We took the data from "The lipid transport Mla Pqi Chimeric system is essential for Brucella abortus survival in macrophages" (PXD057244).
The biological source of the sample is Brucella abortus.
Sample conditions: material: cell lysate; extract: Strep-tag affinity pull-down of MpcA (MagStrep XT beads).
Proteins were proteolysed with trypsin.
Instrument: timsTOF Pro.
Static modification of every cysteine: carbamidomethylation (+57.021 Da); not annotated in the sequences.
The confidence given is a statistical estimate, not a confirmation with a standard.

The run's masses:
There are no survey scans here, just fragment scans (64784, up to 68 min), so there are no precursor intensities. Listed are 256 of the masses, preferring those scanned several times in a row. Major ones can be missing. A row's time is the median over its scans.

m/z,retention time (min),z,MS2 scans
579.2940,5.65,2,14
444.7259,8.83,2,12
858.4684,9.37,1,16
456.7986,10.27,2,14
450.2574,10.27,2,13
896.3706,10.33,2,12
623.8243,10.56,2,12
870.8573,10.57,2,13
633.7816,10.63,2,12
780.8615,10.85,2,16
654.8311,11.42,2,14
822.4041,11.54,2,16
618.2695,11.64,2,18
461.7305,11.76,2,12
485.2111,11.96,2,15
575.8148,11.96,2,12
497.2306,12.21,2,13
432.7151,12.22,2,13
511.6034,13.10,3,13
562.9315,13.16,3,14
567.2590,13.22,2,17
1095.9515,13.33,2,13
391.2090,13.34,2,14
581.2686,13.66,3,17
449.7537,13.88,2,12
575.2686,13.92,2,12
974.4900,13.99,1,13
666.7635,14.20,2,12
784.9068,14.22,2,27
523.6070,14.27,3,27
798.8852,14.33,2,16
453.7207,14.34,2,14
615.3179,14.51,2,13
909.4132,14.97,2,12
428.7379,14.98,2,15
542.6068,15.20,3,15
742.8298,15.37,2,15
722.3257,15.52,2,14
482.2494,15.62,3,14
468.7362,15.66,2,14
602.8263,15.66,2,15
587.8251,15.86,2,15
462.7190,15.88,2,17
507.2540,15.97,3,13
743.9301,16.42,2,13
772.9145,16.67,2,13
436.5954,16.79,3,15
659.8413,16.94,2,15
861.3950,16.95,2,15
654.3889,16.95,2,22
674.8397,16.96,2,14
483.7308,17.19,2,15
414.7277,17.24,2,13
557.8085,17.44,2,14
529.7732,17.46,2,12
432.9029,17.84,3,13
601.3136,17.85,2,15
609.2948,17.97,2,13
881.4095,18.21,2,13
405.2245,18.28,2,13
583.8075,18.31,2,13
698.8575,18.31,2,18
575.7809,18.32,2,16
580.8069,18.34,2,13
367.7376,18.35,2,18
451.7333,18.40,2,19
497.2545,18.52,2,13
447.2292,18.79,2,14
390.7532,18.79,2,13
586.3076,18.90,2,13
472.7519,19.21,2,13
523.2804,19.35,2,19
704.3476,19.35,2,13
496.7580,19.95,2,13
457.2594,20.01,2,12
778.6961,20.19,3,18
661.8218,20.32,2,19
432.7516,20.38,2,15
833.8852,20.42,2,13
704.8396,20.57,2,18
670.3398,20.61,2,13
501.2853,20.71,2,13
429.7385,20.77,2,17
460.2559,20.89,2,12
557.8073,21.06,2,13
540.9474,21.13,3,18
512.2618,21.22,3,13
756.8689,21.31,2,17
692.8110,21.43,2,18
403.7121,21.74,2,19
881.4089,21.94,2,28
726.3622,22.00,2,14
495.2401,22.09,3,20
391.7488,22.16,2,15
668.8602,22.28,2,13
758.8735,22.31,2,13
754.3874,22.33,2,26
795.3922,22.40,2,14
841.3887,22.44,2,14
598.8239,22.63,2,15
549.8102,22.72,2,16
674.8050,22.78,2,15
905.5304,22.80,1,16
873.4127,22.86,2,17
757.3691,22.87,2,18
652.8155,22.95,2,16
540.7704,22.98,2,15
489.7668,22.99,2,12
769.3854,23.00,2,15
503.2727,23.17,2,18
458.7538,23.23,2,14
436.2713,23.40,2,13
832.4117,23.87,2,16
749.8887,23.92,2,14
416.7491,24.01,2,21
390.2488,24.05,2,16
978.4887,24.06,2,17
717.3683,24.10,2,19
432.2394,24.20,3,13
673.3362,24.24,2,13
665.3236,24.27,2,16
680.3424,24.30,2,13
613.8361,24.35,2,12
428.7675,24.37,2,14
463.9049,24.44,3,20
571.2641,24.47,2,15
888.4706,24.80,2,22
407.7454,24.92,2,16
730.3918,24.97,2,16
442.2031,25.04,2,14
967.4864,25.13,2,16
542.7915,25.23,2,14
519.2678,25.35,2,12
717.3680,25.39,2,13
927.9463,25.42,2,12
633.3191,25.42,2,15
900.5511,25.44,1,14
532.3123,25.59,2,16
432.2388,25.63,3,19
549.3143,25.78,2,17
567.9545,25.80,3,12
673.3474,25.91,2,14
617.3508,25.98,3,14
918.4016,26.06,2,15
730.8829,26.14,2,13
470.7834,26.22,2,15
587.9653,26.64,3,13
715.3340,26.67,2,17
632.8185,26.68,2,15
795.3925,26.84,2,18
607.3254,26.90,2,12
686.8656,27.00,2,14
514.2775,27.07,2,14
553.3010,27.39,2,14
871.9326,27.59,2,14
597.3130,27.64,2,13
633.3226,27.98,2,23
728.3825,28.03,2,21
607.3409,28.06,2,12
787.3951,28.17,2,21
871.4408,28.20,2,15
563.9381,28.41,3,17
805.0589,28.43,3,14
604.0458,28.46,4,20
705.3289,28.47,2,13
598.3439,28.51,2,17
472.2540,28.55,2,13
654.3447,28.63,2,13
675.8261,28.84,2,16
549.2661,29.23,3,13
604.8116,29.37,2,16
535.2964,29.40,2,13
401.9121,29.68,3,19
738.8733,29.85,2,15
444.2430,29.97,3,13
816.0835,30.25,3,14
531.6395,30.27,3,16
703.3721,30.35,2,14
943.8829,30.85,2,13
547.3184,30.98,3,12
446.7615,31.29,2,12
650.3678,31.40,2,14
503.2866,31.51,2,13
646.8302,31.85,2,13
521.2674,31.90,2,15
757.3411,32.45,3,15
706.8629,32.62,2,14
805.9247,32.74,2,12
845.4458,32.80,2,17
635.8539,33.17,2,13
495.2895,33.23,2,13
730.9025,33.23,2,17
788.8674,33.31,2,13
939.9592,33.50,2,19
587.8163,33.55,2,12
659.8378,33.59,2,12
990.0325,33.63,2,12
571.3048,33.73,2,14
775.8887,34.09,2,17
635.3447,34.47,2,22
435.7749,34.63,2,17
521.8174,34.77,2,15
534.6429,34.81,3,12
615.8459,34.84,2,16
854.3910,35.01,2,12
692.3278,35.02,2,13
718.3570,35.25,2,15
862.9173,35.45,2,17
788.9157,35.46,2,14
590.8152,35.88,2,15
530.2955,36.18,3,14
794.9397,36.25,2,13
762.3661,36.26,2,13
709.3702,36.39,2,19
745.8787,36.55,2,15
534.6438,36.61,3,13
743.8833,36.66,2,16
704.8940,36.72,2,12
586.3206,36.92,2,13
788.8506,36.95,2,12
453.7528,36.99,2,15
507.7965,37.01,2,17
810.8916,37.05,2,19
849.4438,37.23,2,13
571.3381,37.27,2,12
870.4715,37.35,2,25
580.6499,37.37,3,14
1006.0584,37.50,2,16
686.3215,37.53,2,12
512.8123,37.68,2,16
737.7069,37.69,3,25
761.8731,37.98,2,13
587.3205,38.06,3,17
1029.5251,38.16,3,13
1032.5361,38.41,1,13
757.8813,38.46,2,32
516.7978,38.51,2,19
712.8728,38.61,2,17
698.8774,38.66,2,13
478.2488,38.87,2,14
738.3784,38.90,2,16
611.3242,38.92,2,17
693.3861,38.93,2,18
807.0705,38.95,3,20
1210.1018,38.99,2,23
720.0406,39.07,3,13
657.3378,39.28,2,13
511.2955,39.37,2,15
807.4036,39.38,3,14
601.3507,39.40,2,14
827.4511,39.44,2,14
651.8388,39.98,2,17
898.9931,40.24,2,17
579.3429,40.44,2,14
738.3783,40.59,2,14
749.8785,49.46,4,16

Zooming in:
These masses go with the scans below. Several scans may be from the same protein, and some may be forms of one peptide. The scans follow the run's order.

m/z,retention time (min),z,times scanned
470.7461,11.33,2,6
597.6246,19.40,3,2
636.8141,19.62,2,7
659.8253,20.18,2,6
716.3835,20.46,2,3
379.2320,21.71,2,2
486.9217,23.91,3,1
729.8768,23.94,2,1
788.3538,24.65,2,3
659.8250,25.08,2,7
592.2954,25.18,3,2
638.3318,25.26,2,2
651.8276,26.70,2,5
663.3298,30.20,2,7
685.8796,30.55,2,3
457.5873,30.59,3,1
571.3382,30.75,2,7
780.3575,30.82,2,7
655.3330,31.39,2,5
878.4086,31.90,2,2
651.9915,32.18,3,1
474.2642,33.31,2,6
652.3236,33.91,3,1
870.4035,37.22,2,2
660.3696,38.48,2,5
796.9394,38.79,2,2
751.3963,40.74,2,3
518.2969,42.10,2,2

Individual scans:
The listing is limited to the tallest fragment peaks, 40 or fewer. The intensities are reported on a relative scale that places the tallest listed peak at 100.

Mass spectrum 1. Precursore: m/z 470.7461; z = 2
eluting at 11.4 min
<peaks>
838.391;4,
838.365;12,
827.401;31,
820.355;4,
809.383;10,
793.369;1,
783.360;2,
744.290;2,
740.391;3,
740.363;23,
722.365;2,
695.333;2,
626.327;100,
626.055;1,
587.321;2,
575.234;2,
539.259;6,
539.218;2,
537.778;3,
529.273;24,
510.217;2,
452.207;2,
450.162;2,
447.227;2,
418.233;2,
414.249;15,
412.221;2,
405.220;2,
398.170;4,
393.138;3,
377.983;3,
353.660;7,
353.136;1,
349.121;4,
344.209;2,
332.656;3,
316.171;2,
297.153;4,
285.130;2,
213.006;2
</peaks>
Peak labels:
- y(4), 414.249
- y(5) +D, 529.273
- y(6) +P, 626.327
- y(7) +N, 740.363
- y(8) +S, 827.401
- b(4), 412.221
- y(7)-H2O, 722.365
- y(8)-H2O, 809.383
- b(3)-H2O, 297.153
- b(5)-NH3, 510.217
- int NPDA, 398.170
Best match: ISNPDAAPR
How sure: 0.99
Source protein: Tol-Pal system protein TolB (tolB, Q57BI3)

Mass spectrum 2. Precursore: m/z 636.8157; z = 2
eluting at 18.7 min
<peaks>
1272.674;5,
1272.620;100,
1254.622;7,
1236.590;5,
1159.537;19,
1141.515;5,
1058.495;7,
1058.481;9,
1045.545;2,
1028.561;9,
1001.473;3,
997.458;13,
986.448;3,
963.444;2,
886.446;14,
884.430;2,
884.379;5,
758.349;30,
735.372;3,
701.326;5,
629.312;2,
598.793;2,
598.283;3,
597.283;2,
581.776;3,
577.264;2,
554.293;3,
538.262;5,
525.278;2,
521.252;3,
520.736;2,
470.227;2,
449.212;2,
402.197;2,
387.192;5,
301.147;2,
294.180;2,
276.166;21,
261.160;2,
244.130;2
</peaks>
Peak labels:
- y(2) +TR, 276.166
- y(4) +FD, 538.262
- y(5) +Y, 701.326
- y(6) +G, 758.349
- y(7) +K, 886.446
- y(8) +D, 1001.473
- y(9) +G, 1058.495
- y(10) +T, 1159.537
- b(4), 387.192
- b(7) +KGY, 735.372
- b(9) +FD, 997.458
- y(9)-H2O(2+), 520.736
- y(10)-H2O, 1141.515
- b(6)-H2O, 554.293
- prec, 1272.620
- int DK, 244.130
- int TGDK, 402.197
Best match: LTGDKGYFDTR
How sure: 0.99
Source protein: Tol-Pal system protein TolB (tolB, Q57BI3)

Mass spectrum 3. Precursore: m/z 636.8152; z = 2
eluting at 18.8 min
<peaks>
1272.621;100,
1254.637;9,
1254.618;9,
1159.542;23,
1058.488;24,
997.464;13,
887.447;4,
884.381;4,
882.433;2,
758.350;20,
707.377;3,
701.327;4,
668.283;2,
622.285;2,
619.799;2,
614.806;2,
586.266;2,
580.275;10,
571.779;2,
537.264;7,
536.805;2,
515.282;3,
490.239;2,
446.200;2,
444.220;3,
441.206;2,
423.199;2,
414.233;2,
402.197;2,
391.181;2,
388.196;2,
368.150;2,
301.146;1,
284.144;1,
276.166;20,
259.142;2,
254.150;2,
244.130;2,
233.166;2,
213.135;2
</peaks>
The same precursor as scan 2 and at about the same time. The peaks in common include scan 2's b(9), y(2), y(5), y(6), y(9) and y(10).
Peak labels:
- y(2) +TR, 276.166
- y(5) +YFD, 701.327
- y(6) +G, 758.350
- y(9) +GDK, 1058.488
- y(10) +T, 1159.542
- y(10)(2+), 580.275
- b(5), 515.282
- b(8) +GYF, 882.433
- b(9) +D, 997.464
- y(2)-NH3, 259.142
- b(3)-H2O, 254.150
- b(9)-H2O(2+), 490.239
- prec, 1272.621
- int DK, 244.130
- int TGDK, 402.197
Best match: LTGDKGYFDTR
How sure: 0.99
Source protein: Tol-Pal system protein TolB (tolB, Q57BI3)

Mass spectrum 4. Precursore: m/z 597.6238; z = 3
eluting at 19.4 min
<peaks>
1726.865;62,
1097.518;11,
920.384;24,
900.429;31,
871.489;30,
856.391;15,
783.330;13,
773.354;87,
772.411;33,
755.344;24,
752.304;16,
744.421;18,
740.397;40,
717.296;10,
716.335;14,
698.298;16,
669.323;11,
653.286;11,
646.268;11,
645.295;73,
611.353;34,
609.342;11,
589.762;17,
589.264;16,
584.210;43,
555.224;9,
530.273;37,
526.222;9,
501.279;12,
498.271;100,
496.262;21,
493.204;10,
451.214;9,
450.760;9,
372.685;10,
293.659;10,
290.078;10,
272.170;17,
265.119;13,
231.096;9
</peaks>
Peak labels:
- y(2) +PR, 272.170
- y(5) +GSN, 530.273
- y(6) +D, 645.295
- y(7) +A, 716.335
- y(8) +G, 773.354
- y(9) +M[Oxidation], 920.384
- b(5), 496.262
- b(6) +L, 609.342
- b(7) +Y, 772.411
- b(8) +V, 871.489
- y(8)-H2O, 755.344
- y(9)-CH4SO, 856.391
Best match: GGRPQLYVM[Oxidation]GADGSNPR
How sure: 0.99
Source protein: Tol-Pal system protein TolB (tolB, Q57BI3)

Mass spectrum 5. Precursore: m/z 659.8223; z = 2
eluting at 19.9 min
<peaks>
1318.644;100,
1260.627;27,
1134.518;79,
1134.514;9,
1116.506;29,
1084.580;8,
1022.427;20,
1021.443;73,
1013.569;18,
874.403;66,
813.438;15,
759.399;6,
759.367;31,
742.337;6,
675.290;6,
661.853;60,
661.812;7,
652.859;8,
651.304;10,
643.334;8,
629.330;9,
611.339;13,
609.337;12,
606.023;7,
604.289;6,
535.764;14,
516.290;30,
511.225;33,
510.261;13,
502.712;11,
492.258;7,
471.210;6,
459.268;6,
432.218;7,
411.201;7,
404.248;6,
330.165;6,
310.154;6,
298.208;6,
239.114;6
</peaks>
Peak labels:
- y(4), 459.268
- y(5) +G, 516.290
- y(7) +QD, 759.367
- y(8) +D, 874.403
- y(9) +M[Oxidation], 1021.443
- y(9)(2+), 511.225
- y(10) +I, 1134.518
- b(3) +LAI, 298.208
- y(7)-NH3, 742.337
- y(9)-NH3(2+), 502.712
- y(10)-H2O, 1116.506
- prec-NH3(2+), 651.304
- prec, 1318.644
Best match: LAIM[Oxidation]DQDGANVR
How sure: 0.99
Source protein: Tol-Pal system protein TolB (tolB, Q57BI3)

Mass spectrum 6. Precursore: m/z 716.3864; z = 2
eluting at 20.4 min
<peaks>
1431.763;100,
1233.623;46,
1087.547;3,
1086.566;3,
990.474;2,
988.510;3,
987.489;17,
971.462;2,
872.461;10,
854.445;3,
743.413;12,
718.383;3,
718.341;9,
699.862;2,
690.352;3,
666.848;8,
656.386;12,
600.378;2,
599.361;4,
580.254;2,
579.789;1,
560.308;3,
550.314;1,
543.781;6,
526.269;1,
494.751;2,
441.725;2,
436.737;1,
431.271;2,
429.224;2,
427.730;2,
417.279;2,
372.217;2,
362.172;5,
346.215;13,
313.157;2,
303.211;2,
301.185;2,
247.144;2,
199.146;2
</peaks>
Peak labels:
- y(2) +KR, 303.211
- y(3) +Q, 431.271
- y(5) +PA, 599.361
- y(6) +G, 656.386
- y(7) +S, 743.413
- y(7)(2+), 372.217
- y(8) +E, 872.461
- y(8)(2+), 436.737
- y(9) +D, 987.489
- y(10) +V, 1086.566
- y(10)(2+), 543.781
- y(11) +F, 1233.623
- y(12)(2+) +V, 666.848
- b(2) +VV, 199.146
- b(3) +F, 346.215
- b(5) +VD, 560.308
- y(8)-H2O, 854.445
- y(8)-H2O(2+), 427.730
- prec, 1431.763
- int VF, 247.144
- int FVD, 362.172
Best match: VVFVDESGPAQKR
How sure: 0.99
Source protein: Tol-Pal system protein TolB (tolB, Q57BI3)

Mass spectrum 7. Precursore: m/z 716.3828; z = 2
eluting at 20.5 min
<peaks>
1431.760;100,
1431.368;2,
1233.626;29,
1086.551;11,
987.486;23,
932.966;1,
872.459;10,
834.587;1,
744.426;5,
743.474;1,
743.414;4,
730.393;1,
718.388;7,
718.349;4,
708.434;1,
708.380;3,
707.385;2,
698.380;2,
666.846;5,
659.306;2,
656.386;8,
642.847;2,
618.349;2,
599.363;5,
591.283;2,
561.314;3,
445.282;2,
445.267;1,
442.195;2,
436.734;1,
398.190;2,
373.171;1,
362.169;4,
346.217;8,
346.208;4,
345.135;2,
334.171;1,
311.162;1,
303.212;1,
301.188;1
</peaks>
Same precursor as scan 6 and at about the same time. The peaks in common include that scan's y(6), y(7), y(8), y(8)(2+), y(9), y(10), y(11) and y(12)(2+).
Peak labels:
- y(2) +KR, 303.212
- y(5) +PAQ, 599.363
- y(6) +G, 656.386
- y(7) +S, 743.414
- y(8) +E, 872.459
- y(8)(2+), 436.734
- y(9) +D, 987.486
- y(10) +V, 1086.551
- y(11) +F, 1233.626
- y(12)(2+) +V, 666.846
- b(3) +VVF, 346.208
- b(4) +V, 445.282
- prec-H2O(2+), 707.385
- prec, 1431.760
- int FVD, 362.169
Best match: VVFVDESGPAQKR
How sure: 0.99
Source protein: Tol-Pal system protein TolB (tolB, Q57BI3)

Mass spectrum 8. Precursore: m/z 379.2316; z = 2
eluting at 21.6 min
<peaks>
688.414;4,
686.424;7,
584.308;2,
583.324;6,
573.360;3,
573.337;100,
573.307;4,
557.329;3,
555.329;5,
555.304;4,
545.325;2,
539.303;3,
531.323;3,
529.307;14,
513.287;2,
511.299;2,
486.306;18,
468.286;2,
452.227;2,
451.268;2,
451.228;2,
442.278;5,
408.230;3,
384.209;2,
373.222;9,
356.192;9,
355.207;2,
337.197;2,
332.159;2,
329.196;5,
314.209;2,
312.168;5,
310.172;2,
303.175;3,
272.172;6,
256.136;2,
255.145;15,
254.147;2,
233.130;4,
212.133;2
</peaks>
Peak labels:
- y(2) +PR, 272.172
- y(3) +T, 373.222
- y(4) +L, 486.306
- y(5) +S, 573.337
- y(6) +L, 686.424
- y(2)-NH3, 255.145
- y(3)-H2O, 355.207
- y(3)-NH3, 356.192
- y(5)-H2O, 555.329
- b(3)-H2O, 254.147
- b(5)-H2O, 468.286
- int LSL, 314.209
Best match: ALSLTPR
How sure: 0.99
Source protein: Tol-Pal system protein TolB (tolB, Q57BI3)

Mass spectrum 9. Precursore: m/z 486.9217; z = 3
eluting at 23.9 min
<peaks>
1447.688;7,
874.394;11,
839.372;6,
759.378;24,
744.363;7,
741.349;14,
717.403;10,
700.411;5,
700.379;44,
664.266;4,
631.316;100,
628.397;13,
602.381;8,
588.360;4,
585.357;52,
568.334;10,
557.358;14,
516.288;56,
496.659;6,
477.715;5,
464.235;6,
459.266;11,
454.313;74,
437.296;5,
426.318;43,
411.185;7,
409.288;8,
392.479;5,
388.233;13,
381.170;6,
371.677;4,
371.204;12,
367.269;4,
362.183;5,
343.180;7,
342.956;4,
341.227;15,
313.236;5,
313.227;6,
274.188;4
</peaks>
Relative to scan 5, this peptide measures about 140.11 Da heavier. The peaks in common include that scan's y(4), y(5), y(7) and y(8).
Peak labels:
- y(2) +VR, 274.188
- y(3) +N, 388.233
- y(4) +A, 459.266
- y(5) +G, 516.288
- y(6) +D, 631.316
- y(7) +Q, 759.378
- y(8) +D, 874.394
- b(3) +RLA, 341.227
- b(4) +I, 454.313
- b(5) +M, 585.357
- b(6) +D, 700.379
- y(3)-NH3, 371.204
- y(7)-NH3(2+), 371.677
- b(4)-NH3, 437.296
- b(5)-NH3, 568.334
- a(3), 313.236
- a(4), 426.318
- a(5), 557.358
Best match: RLAIMDQDGANVR
How sure: 0.99
Source protein: Tol-Pal system protein TolB (tolB, Q57BI3)

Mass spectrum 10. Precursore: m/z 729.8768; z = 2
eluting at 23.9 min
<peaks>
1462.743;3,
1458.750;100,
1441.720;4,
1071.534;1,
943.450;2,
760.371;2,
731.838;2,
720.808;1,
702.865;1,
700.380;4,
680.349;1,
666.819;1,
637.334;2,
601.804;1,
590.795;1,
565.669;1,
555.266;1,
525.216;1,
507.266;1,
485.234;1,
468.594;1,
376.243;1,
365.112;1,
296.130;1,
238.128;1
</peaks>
Peak labels:
- b(6), 700.380
- b(8) +QD, 943.450
- b(10) +GA, 1071.534
- prec, 1458.750
Best match: RLAIMDQDGANVR
How sure: 0.90
Source protein: Tol-Pal system protein TolB (tolB, Q57BI3)

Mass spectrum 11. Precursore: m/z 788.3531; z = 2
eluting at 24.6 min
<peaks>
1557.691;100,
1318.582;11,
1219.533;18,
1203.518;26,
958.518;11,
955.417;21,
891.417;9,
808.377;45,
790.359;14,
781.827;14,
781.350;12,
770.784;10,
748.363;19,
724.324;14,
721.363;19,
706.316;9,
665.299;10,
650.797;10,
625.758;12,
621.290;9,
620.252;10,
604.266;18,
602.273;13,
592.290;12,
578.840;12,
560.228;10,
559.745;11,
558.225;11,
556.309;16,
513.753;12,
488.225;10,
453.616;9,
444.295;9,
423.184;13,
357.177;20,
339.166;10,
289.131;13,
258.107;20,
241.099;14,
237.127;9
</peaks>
Peak labels:
- y(7), 721.363
- y(8) +S, 808.377
- y(9) +M[Oxidation], 955.417
- y(10)(2+) +Y, 559.745
- y(11) +T, 1219.533
- y(12) +V, 1318.582
- y(13)(2+) +E, 724.324
- b(2) +QE, 258.107
- b(3) +V, 357.177
- b(5) +TY, 621.290
- y(9)-CH4SO, 891.417
- y(12)-H2O(2+), 650.797
- b(3)-H2O, 339.166
- b(5)-NH3, 604.266
Best match: QEVTYM[Oxidation]SFEGGSPK
How sure: 0.99
Source protein: Tol-Pal system protein TolB (tolB, Q57BI3)

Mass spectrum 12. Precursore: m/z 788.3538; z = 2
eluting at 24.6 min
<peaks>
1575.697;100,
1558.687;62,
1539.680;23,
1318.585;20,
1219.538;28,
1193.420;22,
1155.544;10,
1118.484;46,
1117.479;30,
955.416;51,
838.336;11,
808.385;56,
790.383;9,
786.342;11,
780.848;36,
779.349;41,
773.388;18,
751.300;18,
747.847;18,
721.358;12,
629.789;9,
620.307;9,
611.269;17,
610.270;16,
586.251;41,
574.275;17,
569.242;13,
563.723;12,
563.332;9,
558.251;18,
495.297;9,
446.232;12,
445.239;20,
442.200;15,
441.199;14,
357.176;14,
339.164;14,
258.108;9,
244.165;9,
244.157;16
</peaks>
The same precursor as scan 11 and at about the same time. The peaks in common include that scan's b(2), b(3), y(7), y(8), y(9), y(11) and y(12).
Peak labels:
- y(2) +PK, 244.165
- y(5) +GGS, 445.239
- y(6) +E, 574.275
- y(7) +F, 721.358
- y(8) +S, 808.385
- y(9) +M[Oxidation], 955.416
- y(10) +Y, 1118.484
- y(11) +T, 1219.538
- y(11)(2+), 610.270
- y(12) +V, 1318.585
- b(2) +QE, 258.108
- b(3) +V, 357.176
- y(8)-H2O, 790.383
- b(3)-H2O, 339.164
- b(4)-NH3, 441.199
- b(6)-NH3, 751.300
- b(7)-NH3, 838.336
- prec-H2O(2+), 779.349
- prec, 1575.697
Best match: QEVTYM[Oxidation]SFEGGSPK
How sure: 0.99
Source protein: Tol-Pal system protein TolB (tolB, Q57BI3)

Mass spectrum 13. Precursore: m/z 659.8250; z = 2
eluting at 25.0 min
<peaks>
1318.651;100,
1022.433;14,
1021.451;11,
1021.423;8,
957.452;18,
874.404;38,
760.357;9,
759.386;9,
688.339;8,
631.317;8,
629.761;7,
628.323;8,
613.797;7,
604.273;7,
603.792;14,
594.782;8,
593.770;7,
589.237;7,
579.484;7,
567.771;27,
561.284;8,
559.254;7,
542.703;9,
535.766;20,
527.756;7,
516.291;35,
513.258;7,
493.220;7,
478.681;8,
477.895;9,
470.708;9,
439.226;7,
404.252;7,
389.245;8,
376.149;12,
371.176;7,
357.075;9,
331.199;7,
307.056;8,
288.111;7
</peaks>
Same precursor as scan 5, but 5 min later. Shared peaks include that scan's y(5), y(8) and y(9).
Peak labels:
- y(5), 516.291
- y(6) +D, 631.317
- y(7) +Q, 759.386
- y(8) +D, 874.404
- y(9) +M[Oxidation], 1021.423
- y(10)(2+) +I, 567.771
- b(6), 688.339
- y(10)-CH4SO(2+), 535.766
- y(10)-NH3(2+), 559.254
- prec, 1318.651
Best match: LAIM[Oxidation]DQDGANVR
How sure: 0.99
Source protein: Tol-Pal system protein TolB (tolB, Q57BI3)

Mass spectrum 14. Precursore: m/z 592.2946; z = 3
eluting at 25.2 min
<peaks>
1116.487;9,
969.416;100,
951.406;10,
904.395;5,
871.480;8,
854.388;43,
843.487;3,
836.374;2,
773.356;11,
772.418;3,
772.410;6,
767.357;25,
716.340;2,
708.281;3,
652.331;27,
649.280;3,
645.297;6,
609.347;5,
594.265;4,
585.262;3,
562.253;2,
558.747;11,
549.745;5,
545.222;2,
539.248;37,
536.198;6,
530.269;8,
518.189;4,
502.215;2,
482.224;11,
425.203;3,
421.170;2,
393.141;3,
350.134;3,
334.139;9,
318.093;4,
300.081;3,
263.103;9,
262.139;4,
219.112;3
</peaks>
Compared with scan 4, this peptide measures about 15.99 Da lighter. Recurring here: that scan's b(6), b(7), b(8), y(5), y(6), y(7) and y(8). Moved by the same mass: scan 4's y(9) to 904.395.
Peak labels:
- y(5), 530.269
- y(6) +D, 645.297
- y(7) +A, 716.340
- y(8) +G, 773.356
- y(9) +M, 904.395
- b(6), 609.347
- b(7) +Y, 772.410
- b(8) +V, 871.480
- a(8), 843.487
Best match: GGRPQLYVMGADGSNPR
How sure: 0.90
Source protein: Tol-Pal system protein TolB (tolB, Q57BI3)

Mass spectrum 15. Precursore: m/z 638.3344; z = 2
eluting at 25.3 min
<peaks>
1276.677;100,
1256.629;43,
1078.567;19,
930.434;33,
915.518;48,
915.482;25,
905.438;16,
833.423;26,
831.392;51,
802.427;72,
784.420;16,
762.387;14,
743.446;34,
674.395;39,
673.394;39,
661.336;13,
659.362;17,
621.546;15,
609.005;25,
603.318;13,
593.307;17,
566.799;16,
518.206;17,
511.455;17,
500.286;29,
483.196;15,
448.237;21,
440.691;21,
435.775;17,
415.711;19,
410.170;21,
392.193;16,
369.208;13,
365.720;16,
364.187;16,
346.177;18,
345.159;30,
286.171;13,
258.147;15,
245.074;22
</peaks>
Against scan 7, the neutral mass is about 156.10 Da lighter. Shifted by that mass: scan 7's y(6) to 500.286 (y(5) here), y(9) to 831.392 (y(8) here), y(10) to 930.434 (y(9) here).
Peak labels:
- y(5), 500.286
- y(8) +DES, 831.392
- y(9) +V, 930.434
- y(2)-NH3, 258.147
Best match: VVFVDESGPAQK
How sure: 0.90
Source protein: Tol-Pal system protein TolB (tolB, Q57BI3)

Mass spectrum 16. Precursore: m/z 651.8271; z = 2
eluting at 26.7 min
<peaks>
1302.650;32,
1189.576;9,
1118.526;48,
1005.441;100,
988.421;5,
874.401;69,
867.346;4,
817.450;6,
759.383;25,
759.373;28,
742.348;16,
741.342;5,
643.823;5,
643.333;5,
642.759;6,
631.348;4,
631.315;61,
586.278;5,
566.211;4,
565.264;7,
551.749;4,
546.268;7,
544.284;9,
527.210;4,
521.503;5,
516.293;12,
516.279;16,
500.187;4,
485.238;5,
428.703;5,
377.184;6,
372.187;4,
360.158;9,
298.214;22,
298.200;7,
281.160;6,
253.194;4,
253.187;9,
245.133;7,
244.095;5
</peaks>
Against scan 5, the neutral mass is about 15.99 Da lighter. The peaks in common include scan 5's b(3), y(5), y(7) and y(8). Moved by the same mass: scan 5's y(9) to 1005.441, y(10) to 1118.526.
Peak labels:
- y(5), 516.293
- y(6) +D, 631.315
- y(7) +Q, 759.373
- y(8) +D, 874.401
- y(9) +M, 1005.441
- y(10) +I, 1118.526
- y(11) +A, 1189.576
- b(3) +LAI, 298.214
- b(5) +MD, 544.284
- y(7)-NH3, 742.348
- y(8)-H2O(2+), 428.703
- y(9)-NH3, 988.421
- y(11)-H2O(2+), 586.278
- prec, 1302.650
- int IM, 245.133
- int IMD, 360.158
Best match: LAIMDQDGANVR
How sure: 0.99
Source protein: Tol-Pal system protein TolB (tolB, Q57BI3)

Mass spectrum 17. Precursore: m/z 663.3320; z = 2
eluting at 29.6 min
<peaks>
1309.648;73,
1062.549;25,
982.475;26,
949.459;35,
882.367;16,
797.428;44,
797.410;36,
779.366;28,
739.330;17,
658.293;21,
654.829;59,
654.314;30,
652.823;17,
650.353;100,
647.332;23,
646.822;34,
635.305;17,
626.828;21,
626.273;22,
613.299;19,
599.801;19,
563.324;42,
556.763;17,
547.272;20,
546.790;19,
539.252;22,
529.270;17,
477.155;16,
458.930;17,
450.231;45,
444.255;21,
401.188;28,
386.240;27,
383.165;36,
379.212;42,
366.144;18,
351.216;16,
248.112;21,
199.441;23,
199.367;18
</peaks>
Peak labels:
- y(4), 450.231
- y(5) +I, 563.324
- y(6) +S, 650.353
- y(7) +F, 797.428
- y(4)-CH4SO, 386.240
- y(10)-NH3(2+), 547.272
- b(4)-H2O, 383.165
- b(6)-H2O, 658.293
- prec-H2O(2+), 654.314
- prec-NH3(2+), 654.829
Best match: QSQGQFSIGVM[Oxidation]K
How sure: 0.90
Source protein: Tol-Pal system protein TolB (tolB, Q57BI3)

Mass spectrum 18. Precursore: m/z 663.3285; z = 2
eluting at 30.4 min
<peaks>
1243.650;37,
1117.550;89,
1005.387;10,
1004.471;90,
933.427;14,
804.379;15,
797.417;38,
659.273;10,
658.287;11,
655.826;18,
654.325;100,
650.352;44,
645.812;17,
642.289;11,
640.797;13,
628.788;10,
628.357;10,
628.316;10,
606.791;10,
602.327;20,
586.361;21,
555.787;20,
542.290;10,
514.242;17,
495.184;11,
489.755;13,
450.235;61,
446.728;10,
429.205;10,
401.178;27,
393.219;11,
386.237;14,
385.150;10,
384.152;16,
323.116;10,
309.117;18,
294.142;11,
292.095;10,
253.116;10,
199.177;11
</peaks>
Same precursor as scan 17. Shared peaks include scan 17's y(4), y(6) and y(7).
Peak labels:
- y(3) +VM[Oxidation]K, 393.219
- y(4) +G, 450.235
- y(6) +SI, 650.352
- y(7) +F, 797.417
- y(10)(2+) +QGQ, 555.787
- b(4), 401.178
- b(9), 933.427
- y(4)-CH4SO, 386.237
- b(4)-NH3, 384.152
- b(6)-H2O, 658.287
- b(6)-NH3, 659.273
- prec-H2O(2+), 654.325
Best match: QSQGQFSIGVM[Oxidation]K
How sure: 0.99
Source protein: Tol-Pal system protein TolB (tolB, Q57BI3)

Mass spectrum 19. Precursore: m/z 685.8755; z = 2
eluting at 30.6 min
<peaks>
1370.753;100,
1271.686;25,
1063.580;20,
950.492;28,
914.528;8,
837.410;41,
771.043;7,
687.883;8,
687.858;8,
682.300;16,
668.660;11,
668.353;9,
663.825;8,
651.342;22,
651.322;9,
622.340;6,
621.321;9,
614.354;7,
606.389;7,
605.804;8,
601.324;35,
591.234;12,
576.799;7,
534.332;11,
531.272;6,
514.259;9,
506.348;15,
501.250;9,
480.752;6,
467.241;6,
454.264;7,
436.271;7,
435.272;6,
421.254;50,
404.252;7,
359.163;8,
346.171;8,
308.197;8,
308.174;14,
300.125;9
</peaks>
Peak labels:
- y(5), 651.342
- y(7) +AD, 837.410
- y(8) +I, 950.492
- y(9) +I, 1063.580
- y(11) +AH, 1271.686
- b(3) +VAH, 308.174
- b(4) +I, 421.254
- b(5) +I, 534.332
- y(8)-NH3(2+), 467.241
- a(5), 506.348
- int AHII, 435.272
Best match: VAHIIADAIYER
How sure: 0.90
Source protein: Tol-Pal system protein TolB (tolB, Q57BI3)

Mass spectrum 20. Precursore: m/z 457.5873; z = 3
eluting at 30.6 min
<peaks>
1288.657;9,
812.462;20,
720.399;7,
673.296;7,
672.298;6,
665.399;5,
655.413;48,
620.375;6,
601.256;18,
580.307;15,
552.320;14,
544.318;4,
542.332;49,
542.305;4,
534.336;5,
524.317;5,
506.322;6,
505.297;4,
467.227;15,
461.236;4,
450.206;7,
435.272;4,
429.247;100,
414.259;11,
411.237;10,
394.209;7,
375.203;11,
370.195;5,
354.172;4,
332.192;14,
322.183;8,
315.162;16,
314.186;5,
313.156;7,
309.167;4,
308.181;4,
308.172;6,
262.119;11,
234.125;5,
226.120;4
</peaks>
Peak labels:
- y(3) +YER, 467.227
- y(4) +I, 580.307
- b(3) +VAH, 308.172
- b(5) +II, 534.336
- b(7) +AD, 720.399
- y(3)-NH3, 450.206
Best match: VAHIIADAIYER
How sure: 0.90
Source protein: Tol-Pal system protein TolB (tolB, Q57BI3)

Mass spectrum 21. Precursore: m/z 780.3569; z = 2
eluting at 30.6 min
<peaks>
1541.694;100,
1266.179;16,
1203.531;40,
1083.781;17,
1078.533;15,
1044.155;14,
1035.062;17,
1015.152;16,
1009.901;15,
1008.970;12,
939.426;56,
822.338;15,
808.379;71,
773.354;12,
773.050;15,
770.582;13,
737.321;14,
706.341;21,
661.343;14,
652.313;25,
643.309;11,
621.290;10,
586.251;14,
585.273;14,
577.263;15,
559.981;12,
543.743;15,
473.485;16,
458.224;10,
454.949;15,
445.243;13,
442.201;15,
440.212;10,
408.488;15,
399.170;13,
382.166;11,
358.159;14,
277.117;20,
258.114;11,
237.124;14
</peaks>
Against scan 11, the neutral mass is about 15.99 Da lighter. The peaks in common include that scan's b(2), b(5) and y(8). Moved by the same mass: that scan's y(9) to 939.426, y(11) to 1203.531.
Peak labels:
- y(5), 445.243
- y(8) +SFE, 808.379
- y(9) +M, 939.426
- y(11) +TY, 1203.531
- b(2) +QE, 258.114
- b(4) +VT, 458.224
- b(5) +Y, 621.290
- b(4)-H2O, 440.212
- b(7)-NH3, 822.338
Best match: QEVTYMSFEGGSPK
How sure: 0.90
Source protein: Tol-Pal system protein TolB (tolB, Q57BI3)

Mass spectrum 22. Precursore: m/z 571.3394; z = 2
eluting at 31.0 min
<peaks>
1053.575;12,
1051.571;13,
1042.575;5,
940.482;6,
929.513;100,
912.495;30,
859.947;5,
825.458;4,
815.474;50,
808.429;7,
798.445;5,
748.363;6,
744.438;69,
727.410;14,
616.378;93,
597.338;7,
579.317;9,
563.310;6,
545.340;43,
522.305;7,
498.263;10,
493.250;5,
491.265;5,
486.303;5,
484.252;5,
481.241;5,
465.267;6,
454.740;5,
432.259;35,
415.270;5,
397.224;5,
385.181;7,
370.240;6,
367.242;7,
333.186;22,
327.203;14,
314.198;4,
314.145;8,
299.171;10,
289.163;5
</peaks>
Peak labels:
- y(3) +TGR, 333.186
- y(4) +V, 432.259
- y(5) +L, 545.340
- y(6) +A, 616.378
- y(7) +Q, 744.438
- y(8) +A, 815.474
- y(9) +N, 929.513
- y(9)(2+), 465.267
- b(3) +VIN, 327.203
- b(6) +AQA, 597.338
- y(7)-NH3, 727.410
- y(8)-NH3, 798.445
- y(9)-NH3, 912.495
- b(6)-H2O, 579.317
- int INA, 299.171
- int NAQ, 314.145
- int NAQA, 385.181
Best match: VINAQALVTGR
How sure: 0.99
Source protein: Tol-Pal system protein TolB (tolB, Q57BI3)

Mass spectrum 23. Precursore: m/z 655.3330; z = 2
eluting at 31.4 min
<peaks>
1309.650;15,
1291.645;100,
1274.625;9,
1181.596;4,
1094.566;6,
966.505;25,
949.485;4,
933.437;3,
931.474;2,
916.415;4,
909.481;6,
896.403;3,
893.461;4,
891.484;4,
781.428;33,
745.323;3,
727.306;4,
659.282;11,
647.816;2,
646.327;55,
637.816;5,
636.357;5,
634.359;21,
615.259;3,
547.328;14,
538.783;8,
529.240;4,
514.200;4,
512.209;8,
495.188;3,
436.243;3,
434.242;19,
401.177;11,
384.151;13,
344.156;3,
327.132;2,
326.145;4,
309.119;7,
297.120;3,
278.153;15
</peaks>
Compared with scan 18, the neutral mass is about 15.99 Da lighter. Shared peaks include that scan's b(4) and b(9). Shifted by that mass: scan 18's y(4) to 434.242, y(6) to 634.359, y(7) to 781.428.
Peak labels:
- y(2) +MK, 278.153
- y(4) +GV, 434.242
- y(5) +I, 547.328
- y(6) +S, 634.359
- y(7) +F, 781.428
- y(8) +Q, 909.481
- y(9) +G, 966.505
- y(10) +Q, 1094.566
- y(11) +S, 1181.596
- b(3) +QSQ, 344.156
- b(4) +G, 401.177
- b(5) +Q, 529.240
- b(9), 933.437
- y(8)-H2O, 891.484
- y(9)-NH3, 949.485
- y(10)-H2O(2+), 538.783
- b(3)-H2O, 326.145
- b(3)-NH3, 327.132
- b(4)-NH3, 384.151
- b(5)-NH3, 512.209
- b(6)-NH3, 659.282
- b(7)-H2O, 745.323
- b(9)-NH3, 916.415
- prec-H2O(2+), 646.327
- prec, 1309.650
Best match: QSQGQFSIGVMK
How sure: 0.99
Source protein: Tol-Pal system protein TolB (tolB, Q57BI3)

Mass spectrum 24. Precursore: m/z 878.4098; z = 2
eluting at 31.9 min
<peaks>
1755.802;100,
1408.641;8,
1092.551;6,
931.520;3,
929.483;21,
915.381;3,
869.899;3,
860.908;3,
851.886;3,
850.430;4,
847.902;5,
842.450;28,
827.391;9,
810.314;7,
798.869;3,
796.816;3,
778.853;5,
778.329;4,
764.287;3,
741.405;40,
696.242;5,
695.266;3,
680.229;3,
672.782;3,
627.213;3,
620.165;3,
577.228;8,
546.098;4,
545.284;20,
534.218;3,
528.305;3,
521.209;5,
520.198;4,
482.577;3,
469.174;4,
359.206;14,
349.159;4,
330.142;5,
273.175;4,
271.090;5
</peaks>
Peak labels:
- y(3) +SPR, 359.206
- y(4) +W, 545.284
- y(6) +PV, 741.405
- y(7) +T, 842.450
- y(8) +S, 929.483
- y(9) +Y, 1092.551
- y(13), 1408.641
- b(6), 577.228
- prec-NH3(2+), 869.899
- prec, 1755.802
Best match: ISM[Oxidation]GDGSYSTPVWSPR
How sure: 0.99
Source protein: Tol-Pal system protein TolB (tolB, Q57BI3)

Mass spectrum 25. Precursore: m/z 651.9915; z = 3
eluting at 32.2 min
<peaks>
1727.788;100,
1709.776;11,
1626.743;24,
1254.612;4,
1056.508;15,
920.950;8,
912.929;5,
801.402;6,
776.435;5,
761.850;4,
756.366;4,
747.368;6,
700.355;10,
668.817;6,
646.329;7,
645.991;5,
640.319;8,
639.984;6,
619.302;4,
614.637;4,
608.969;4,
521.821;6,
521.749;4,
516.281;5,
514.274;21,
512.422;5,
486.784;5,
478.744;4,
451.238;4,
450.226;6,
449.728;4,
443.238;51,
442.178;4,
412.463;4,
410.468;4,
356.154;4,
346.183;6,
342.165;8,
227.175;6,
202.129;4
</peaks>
Peak labels:
- y(3) +NGR, 346.183
- y(4) +P, 443.238
- y(5) +A, 514.274
- y(6) +W, 700.355
- y(7) +T, 801.402
- y(8)(2+) +P, 449.728
- y(15), 1626.743
- y(16) +T, 1727.788
- y(17)(2+) +L, 920.950
- b(2) +LL, 227.175
- b(10), 1056.508
- b(12) +PT, 1254.612
- b(14)(2+) +WA, 756.366
- y(6)-NH3(2+), 342.165
- y(14)-NH3(2+), 761.850
- y(16)-H2O, 1709.776
- b(12)-NH3(2+), 619.302
- b(14)-H2O(2+), 747.368
- prec-H2O(3+), 645.991
- prec-H2O(3+) iso1, 646.329
Best match: LLTSGFHNEGPTWAPNGR
How sure: 0.99
Source protein: Tol-Pal system protein TolB (tolB, Q57BI3)

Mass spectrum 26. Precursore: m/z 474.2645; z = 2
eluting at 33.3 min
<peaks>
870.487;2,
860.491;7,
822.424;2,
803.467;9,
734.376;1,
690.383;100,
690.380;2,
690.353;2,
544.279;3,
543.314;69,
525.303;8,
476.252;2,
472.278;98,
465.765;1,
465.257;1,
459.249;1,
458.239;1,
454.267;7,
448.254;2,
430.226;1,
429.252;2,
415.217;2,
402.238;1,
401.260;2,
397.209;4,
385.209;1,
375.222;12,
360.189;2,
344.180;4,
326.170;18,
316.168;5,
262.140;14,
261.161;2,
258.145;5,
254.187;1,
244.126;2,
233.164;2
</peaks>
Peak labels:
- y(2) +DK, 262.140
- y(3) +I, 375.222
- y(4) +P, 472.278
- y(5) +A, 543.314
- y(6) +F, 690.383
- y(7) +L, 803.467
- y(7)(2+), 402.238
- y(8) +G, 860.491
- b(3) +SGL, 258.145
- b(5) +FA, 476.252
- y(4)-H2O, 454.267
- y(5)-H2O, 525.303
- b(5)-H2O, 458.239
- a(5), 448.254
- prec-H2O(2+), 465.257
- int LF-CO, 233.164
- int LF, 261.161
- int FAP, 316.168
- int PID, 326.170
- int APID, 397.209
- int LFAP, 429.252
Best match: SGLFAPIDK
How sure: 0.99
Source protein: Tol-Pal system protein TolB (tolB, Q57BI3)

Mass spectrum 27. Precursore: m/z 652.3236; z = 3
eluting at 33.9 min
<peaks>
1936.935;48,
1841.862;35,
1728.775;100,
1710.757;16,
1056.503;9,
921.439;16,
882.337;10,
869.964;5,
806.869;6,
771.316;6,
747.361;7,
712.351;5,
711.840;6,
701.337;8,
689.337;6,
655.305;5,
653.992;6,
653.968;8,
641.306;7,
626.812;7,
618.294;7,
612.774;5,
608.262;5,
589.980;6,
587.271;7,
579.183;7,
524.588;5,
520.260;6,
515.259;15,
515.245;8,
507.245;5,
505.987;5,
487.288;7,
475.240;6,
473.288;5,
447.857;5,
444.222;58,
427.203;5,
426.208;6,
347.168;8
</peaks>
Compared with scan 25, the neutral mass is about 1.00 Da heavier. Moved by the same mass, divided by the ion's charge: scan 25's y(5) to 515.259, y(6) to 701.337, y(16) to 1728.775, y(17)(2+) to 921.439.
Peak labels:
- y(3) +N[Deamidated]GR, 347.168
- y(4) +P, 444.222
- y(5) +A, 515.259
- y(6) +W, 701.337
- y(16), 1728.775
- y(17) +L, 1841.862
- y(17)(2+), 921.439
- y(4)-H2O, 426.208
- y(16)-H2O, 1710.757
- b(13)-H2O(2+), 711.840
- b(14)-H2O(2+), 747.361
Best match: LLTSGFHNEGPTWAPN[Deamidated]GR
How sure: 0.80
Source protein: Tol-Pal system protein TolB (tolB, Q57BI3), if the peptide is right

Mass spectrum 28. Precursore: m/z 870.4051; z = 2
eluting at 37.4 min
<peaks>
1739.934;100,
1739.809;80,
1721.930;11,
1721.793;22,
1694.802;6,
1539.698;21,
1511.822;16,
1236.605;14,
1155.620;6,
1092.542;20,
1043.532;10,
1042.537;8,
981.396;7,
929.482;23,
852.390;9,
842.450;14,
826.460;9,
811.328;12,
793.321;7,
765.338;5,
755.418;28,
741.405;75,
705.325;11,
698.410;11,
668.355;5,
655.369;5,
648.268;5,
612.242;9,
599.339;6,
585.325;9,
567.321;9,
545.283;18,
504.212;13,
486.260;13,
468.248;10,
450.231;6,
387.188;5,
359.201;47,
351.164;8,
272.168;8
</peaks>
Relative to scan 24, the neutral mass is about 16.01 Da lighter. The peaks in common include scan 24's y(3), y(4), y(6), y(7), y(8) and y(9).
Peak labels:
- y(2) +PR, 272.168
- y(3) +S, 359.201
- y(4) +W, 545.283
- y(6) +PV, 741.405
- y(7) +T, 842.450
- y(8) +S, 929.482
- y(9) +Y, 1092.542
- y(11) +GS, 1236.605
- y(14) +MGD, 1539.698
- b(5), 504.212
- b(7) +GS, 648.268
- b(8) +Y, 811.328
- b(8)-H2O, 793.321
- b(10)-H2O, 981.396
- prec, 1739.809
Best match: ISMGDGSYSTPVWSPR
How sure: 0.99
Source protein: Tol-Pal system protein TolB (tolB, Q57BI3)
Likely co-fragmented peptide: EVGTVVISEAPGGLHFK (2+), giving b(4) 387.188, b(6) 585.325, b(7) 698.410, y(7) 755.418, y(8) 826.460, y(10) 1042.537, y(11) 1155.620, y(15) 1511.822

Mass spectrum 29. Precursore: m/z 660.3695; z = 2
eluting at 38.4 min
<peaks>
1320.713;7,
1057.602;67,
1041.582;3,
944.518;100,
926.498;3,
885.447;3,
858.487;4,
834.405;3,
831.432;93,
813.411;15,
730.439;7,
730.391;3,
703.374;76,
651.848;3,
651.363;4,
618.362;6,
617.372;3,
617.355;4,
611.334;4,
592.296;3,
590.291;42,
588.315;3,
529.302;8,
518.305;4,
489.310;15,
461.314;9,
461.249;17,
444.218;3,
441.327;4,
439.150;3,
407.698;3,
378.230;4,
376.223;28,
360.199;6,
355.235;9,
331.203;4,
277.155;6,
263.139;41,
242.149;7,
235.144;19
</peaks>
Peak labels:
- y(3) +GQR, 360.199
- y(4) +T, 461.249
- y(5) +E, 590.291
- y(6) +L, 703.374
- y(7) +Q, 831.432
- y(8) +L, 944.518
- y(9) +L, 1057.602
- y(9)(2+), 529.302
- b(2) +VY, 263.139
- b(3) +L, 376.223
- b(4) +L, 489.310
- b(5) +Q, 617.372
- y(4)-NH3, 444.218
- y(7)-H2O, 813.411
- y(8)-H2O, 926.498
- a(2), 235.144
- a(4), 461.314
- prec-H2O(2+), 651.363
- prec-NH3(2+), 651.848
- int LQ, 242.149
- int YL, 277.155
- int LLQ, 355.235
Best match: VYLLQLETGQR
How sure: 0.99
Source protein: Tol-Pal system protein TolB (tolB, Q57BI3)

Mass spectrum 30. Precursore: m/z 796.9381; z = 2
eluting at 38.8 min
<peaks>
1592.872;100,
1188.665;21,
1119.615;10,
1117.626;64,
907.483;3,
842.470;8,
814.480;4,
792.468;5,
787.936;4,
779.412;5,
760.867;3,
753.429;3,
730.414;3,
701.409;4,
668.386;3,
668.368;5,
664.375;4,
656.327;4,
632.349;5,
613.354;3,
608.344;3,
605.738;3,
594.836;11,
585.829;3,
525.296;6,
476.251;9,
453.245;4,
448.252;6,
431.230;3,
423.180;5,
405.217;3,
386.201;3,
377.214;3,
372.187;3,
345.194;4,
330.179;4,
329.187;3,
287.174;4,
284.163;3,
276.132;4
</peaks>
Compared with scan 26, this peptide measures about 645.35 Da heavier. The peaks in common include scan 26's b(5). Shifted by that mass: scan 26's y(2) to 907.483 (y(8) here), y(4) to 1117.626 (y(10) here), y(5) to 1188.665 (y(11) here).
Peak labels:
- y(6), 664.375
- y(7) +K, 792.468
- y(8) +D, 907.483
- y(10) +PI, 1117.626
- y(11) +A, 1188.665
- y(11)(2+), 594.836
- y(12)(2+) +F, 668.368
- y(14)(2+) +GL, 753.429
- b(4), 405.217
- b(5) +A, 476.251
- y(11)-H2O(2+), 585.829
- prec-H2O(2+), 787.936
- prec, 1592.872
- int DKGA, 372.187
Best match: SGLFAPIDKGAFIEK
How sure: 0.99
Source protein: Tol-Pal system protein TolB (tolB, Q57BI3)

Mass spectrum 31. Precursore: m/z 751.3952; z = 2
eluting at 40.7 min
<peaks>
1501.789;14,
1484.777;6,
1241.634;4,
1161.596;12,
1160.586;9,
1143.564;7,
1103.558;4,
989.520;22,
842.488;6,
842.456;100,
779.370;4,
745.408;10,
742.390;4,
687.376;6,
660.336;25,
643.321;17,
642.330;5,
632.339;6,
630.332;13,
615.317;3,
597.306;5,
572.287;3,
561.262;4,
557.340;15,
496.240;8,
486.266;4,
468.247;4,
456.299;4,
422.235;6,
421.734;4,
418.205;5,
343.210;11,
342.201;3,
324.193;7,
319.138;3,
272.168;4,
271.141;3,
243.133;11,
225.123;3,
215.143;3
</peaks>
Peak labels:
- y(2) +PR, 272.168
- y(3) +A, 343.210
- y(4) +I, 456.299
- y(5) +T, 557.340
- y(7) +GM, 745.408
- y(8) +P, 842.456
- y(8)(2+), 421.734
- y(9) +F, 989.520
- y(10) +N, 1103.558
- y(11) +G, 1160.586
- y(12)(2+) +V, 630.332
- b(2) +EL, 243.133
- b(3) +V, 342.201
- b(6) +GNF, 660.336
- y(9)-H2O(2+), 486.266
- y(11)-NH3, 1143.564
- y(11)-NH3(2+), 572.287
- y(12)-H2O, 1241.634
- b(2)-H2O, 225.123
- b(3)-H2O, 324.193
- b(5)-NH3, 496.240
- b(6)-H2O, 642.330
- b(6)-NH3, 643.321
- a(2), 215.143
- a(6), 632.339
- prec-H2O(2+), 742.390
- prec, 1501.789
- int VGN, 271.141
- int GNF, 319.138
- y(11) iso1, 1161.596
Best match: ELVGNFPGMTIAPR
How sure: 0.99
Source protein: Tol-Pal system protein TolB (tolB, Q57BI3)

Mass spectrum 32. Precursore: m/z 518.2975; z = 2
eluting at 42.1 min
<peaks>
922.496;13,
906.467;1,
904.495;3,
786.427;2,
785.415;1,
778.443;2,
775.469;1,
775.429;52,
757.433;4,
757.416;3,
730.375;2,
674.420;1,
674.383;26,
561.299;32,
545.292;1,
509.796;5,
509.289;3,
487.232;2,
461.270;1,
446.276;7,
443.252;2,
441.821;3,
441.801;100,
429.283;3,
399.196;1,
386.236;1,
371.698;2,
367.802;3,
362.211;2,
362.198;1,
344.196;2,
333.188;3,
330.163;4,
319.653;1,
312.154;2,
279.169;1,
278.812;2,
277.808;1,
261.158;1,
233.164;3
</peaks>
Peak labels:
- y(3) +TGR, 333.188
- y(4) +L, 446.276
- y(5) +D, 561.299
- y(6) +I, 674.383
- y(7) +T, 775.429
- y(8) +F, 922.496
- b(2) +LF, 261.158
- b(3) +T, 362.211
- y(7)-H2O, 757.416
- y(8)-H2O, 904.495
- b(3)-H2O, 344.196
- a(2), 233.164
- prec-H2O(2+), 509.289
- int TID-H2O, 312.154
- int TID, 330.163
- int TIDL, 443.252
Best match: LFTIDLTGR
How sure: 0.99
Source protein: Tol-Pal system protein TolB (tolB, Q57BI3)

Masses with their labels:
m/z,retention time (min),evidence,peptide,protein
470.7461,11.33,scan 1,ISNPDAAPR,tolB
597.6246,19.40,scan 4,GGRPQLYVM[Oxidation]GADGSNPR,tolB
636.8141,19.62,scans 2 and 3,LTGDKGYFDTR,tolB
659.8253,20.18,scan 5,LAIM[Oxidation]DQDGANVR,tolB
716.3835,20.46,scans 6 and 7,VVFVDESGPAQKR,tolB
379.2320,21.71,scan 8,ALSLTPR,tolB
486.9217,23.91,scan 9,RLAIMDQDGANVR,tolB
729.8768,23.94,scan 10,RLAIMDQDGANVR,tolB
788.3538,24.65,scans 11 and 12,QEVTYM[Oxidation]SFEGGSPK,tolB
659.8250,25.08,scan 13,LAIM[Oxidation]DQDGANVR,tolB
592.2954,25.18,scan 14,GGRPQLYVMGADGSNPR,tolB
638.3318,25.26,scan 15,VVFVDESGPAQK,tolB
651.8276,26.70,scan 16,LAIMDQDGANVR,tolB
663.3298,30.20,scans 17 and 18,QSQGQFSIGVM[Oxidation]K,tolB
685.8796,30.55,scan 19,VAHIIADAIYER,tolB
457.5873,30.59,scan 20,VAHIIADAIYER,tolB
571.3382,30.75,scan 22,VINAQALVTGR,tolB
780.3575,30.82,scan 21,QEVTYMSFEGGSPK,tolB
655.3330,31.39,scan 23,QSQGQFSIGVMK,tolB
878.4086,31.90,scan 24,ISM[Oxidation]GDGSYSTPVWSPR,tolB
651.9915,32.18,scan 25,LLTSGFHNEGPTWAPNGR,tolB
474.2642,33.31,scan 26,SGLFAPIDK,tolB
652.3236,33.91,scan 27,LLTSGFHNEGPTWAPN[Deamidated]GR (uncertain),"tolB, if the peptide is right"
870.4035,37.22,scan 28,ISMGDGSYSTPVWSPR,tolB
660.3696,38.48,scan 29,VYLLQLETGQR,tolB
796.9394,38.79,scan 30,SGLFAPIDKGAFIEK,tolB
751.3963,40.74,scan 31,ELVGNFPGMTIAPR,tolB
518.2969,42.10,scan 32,LFTIDLTGR,tolB

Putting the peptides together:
- Scans 1, 2, 3, 4, 5, 6, 7, 8, 9, 10, 11, 12, 13, 14, 15, 16, 17, 18, 19, 20, 21, 22, 23, 24, 25, 26, 28, 29, 30, 31 and 32: 19 peptides of Tol-Pal system protein TolB (tolB, Q57BI3). These scans cover residues 75-98, 104-114, 153-188, 191-203, 210-216, 222-260, 320-336, 338-353, 362-373, 381-398 and 414-422 of its 443 residues. Scan 27 may belong here too.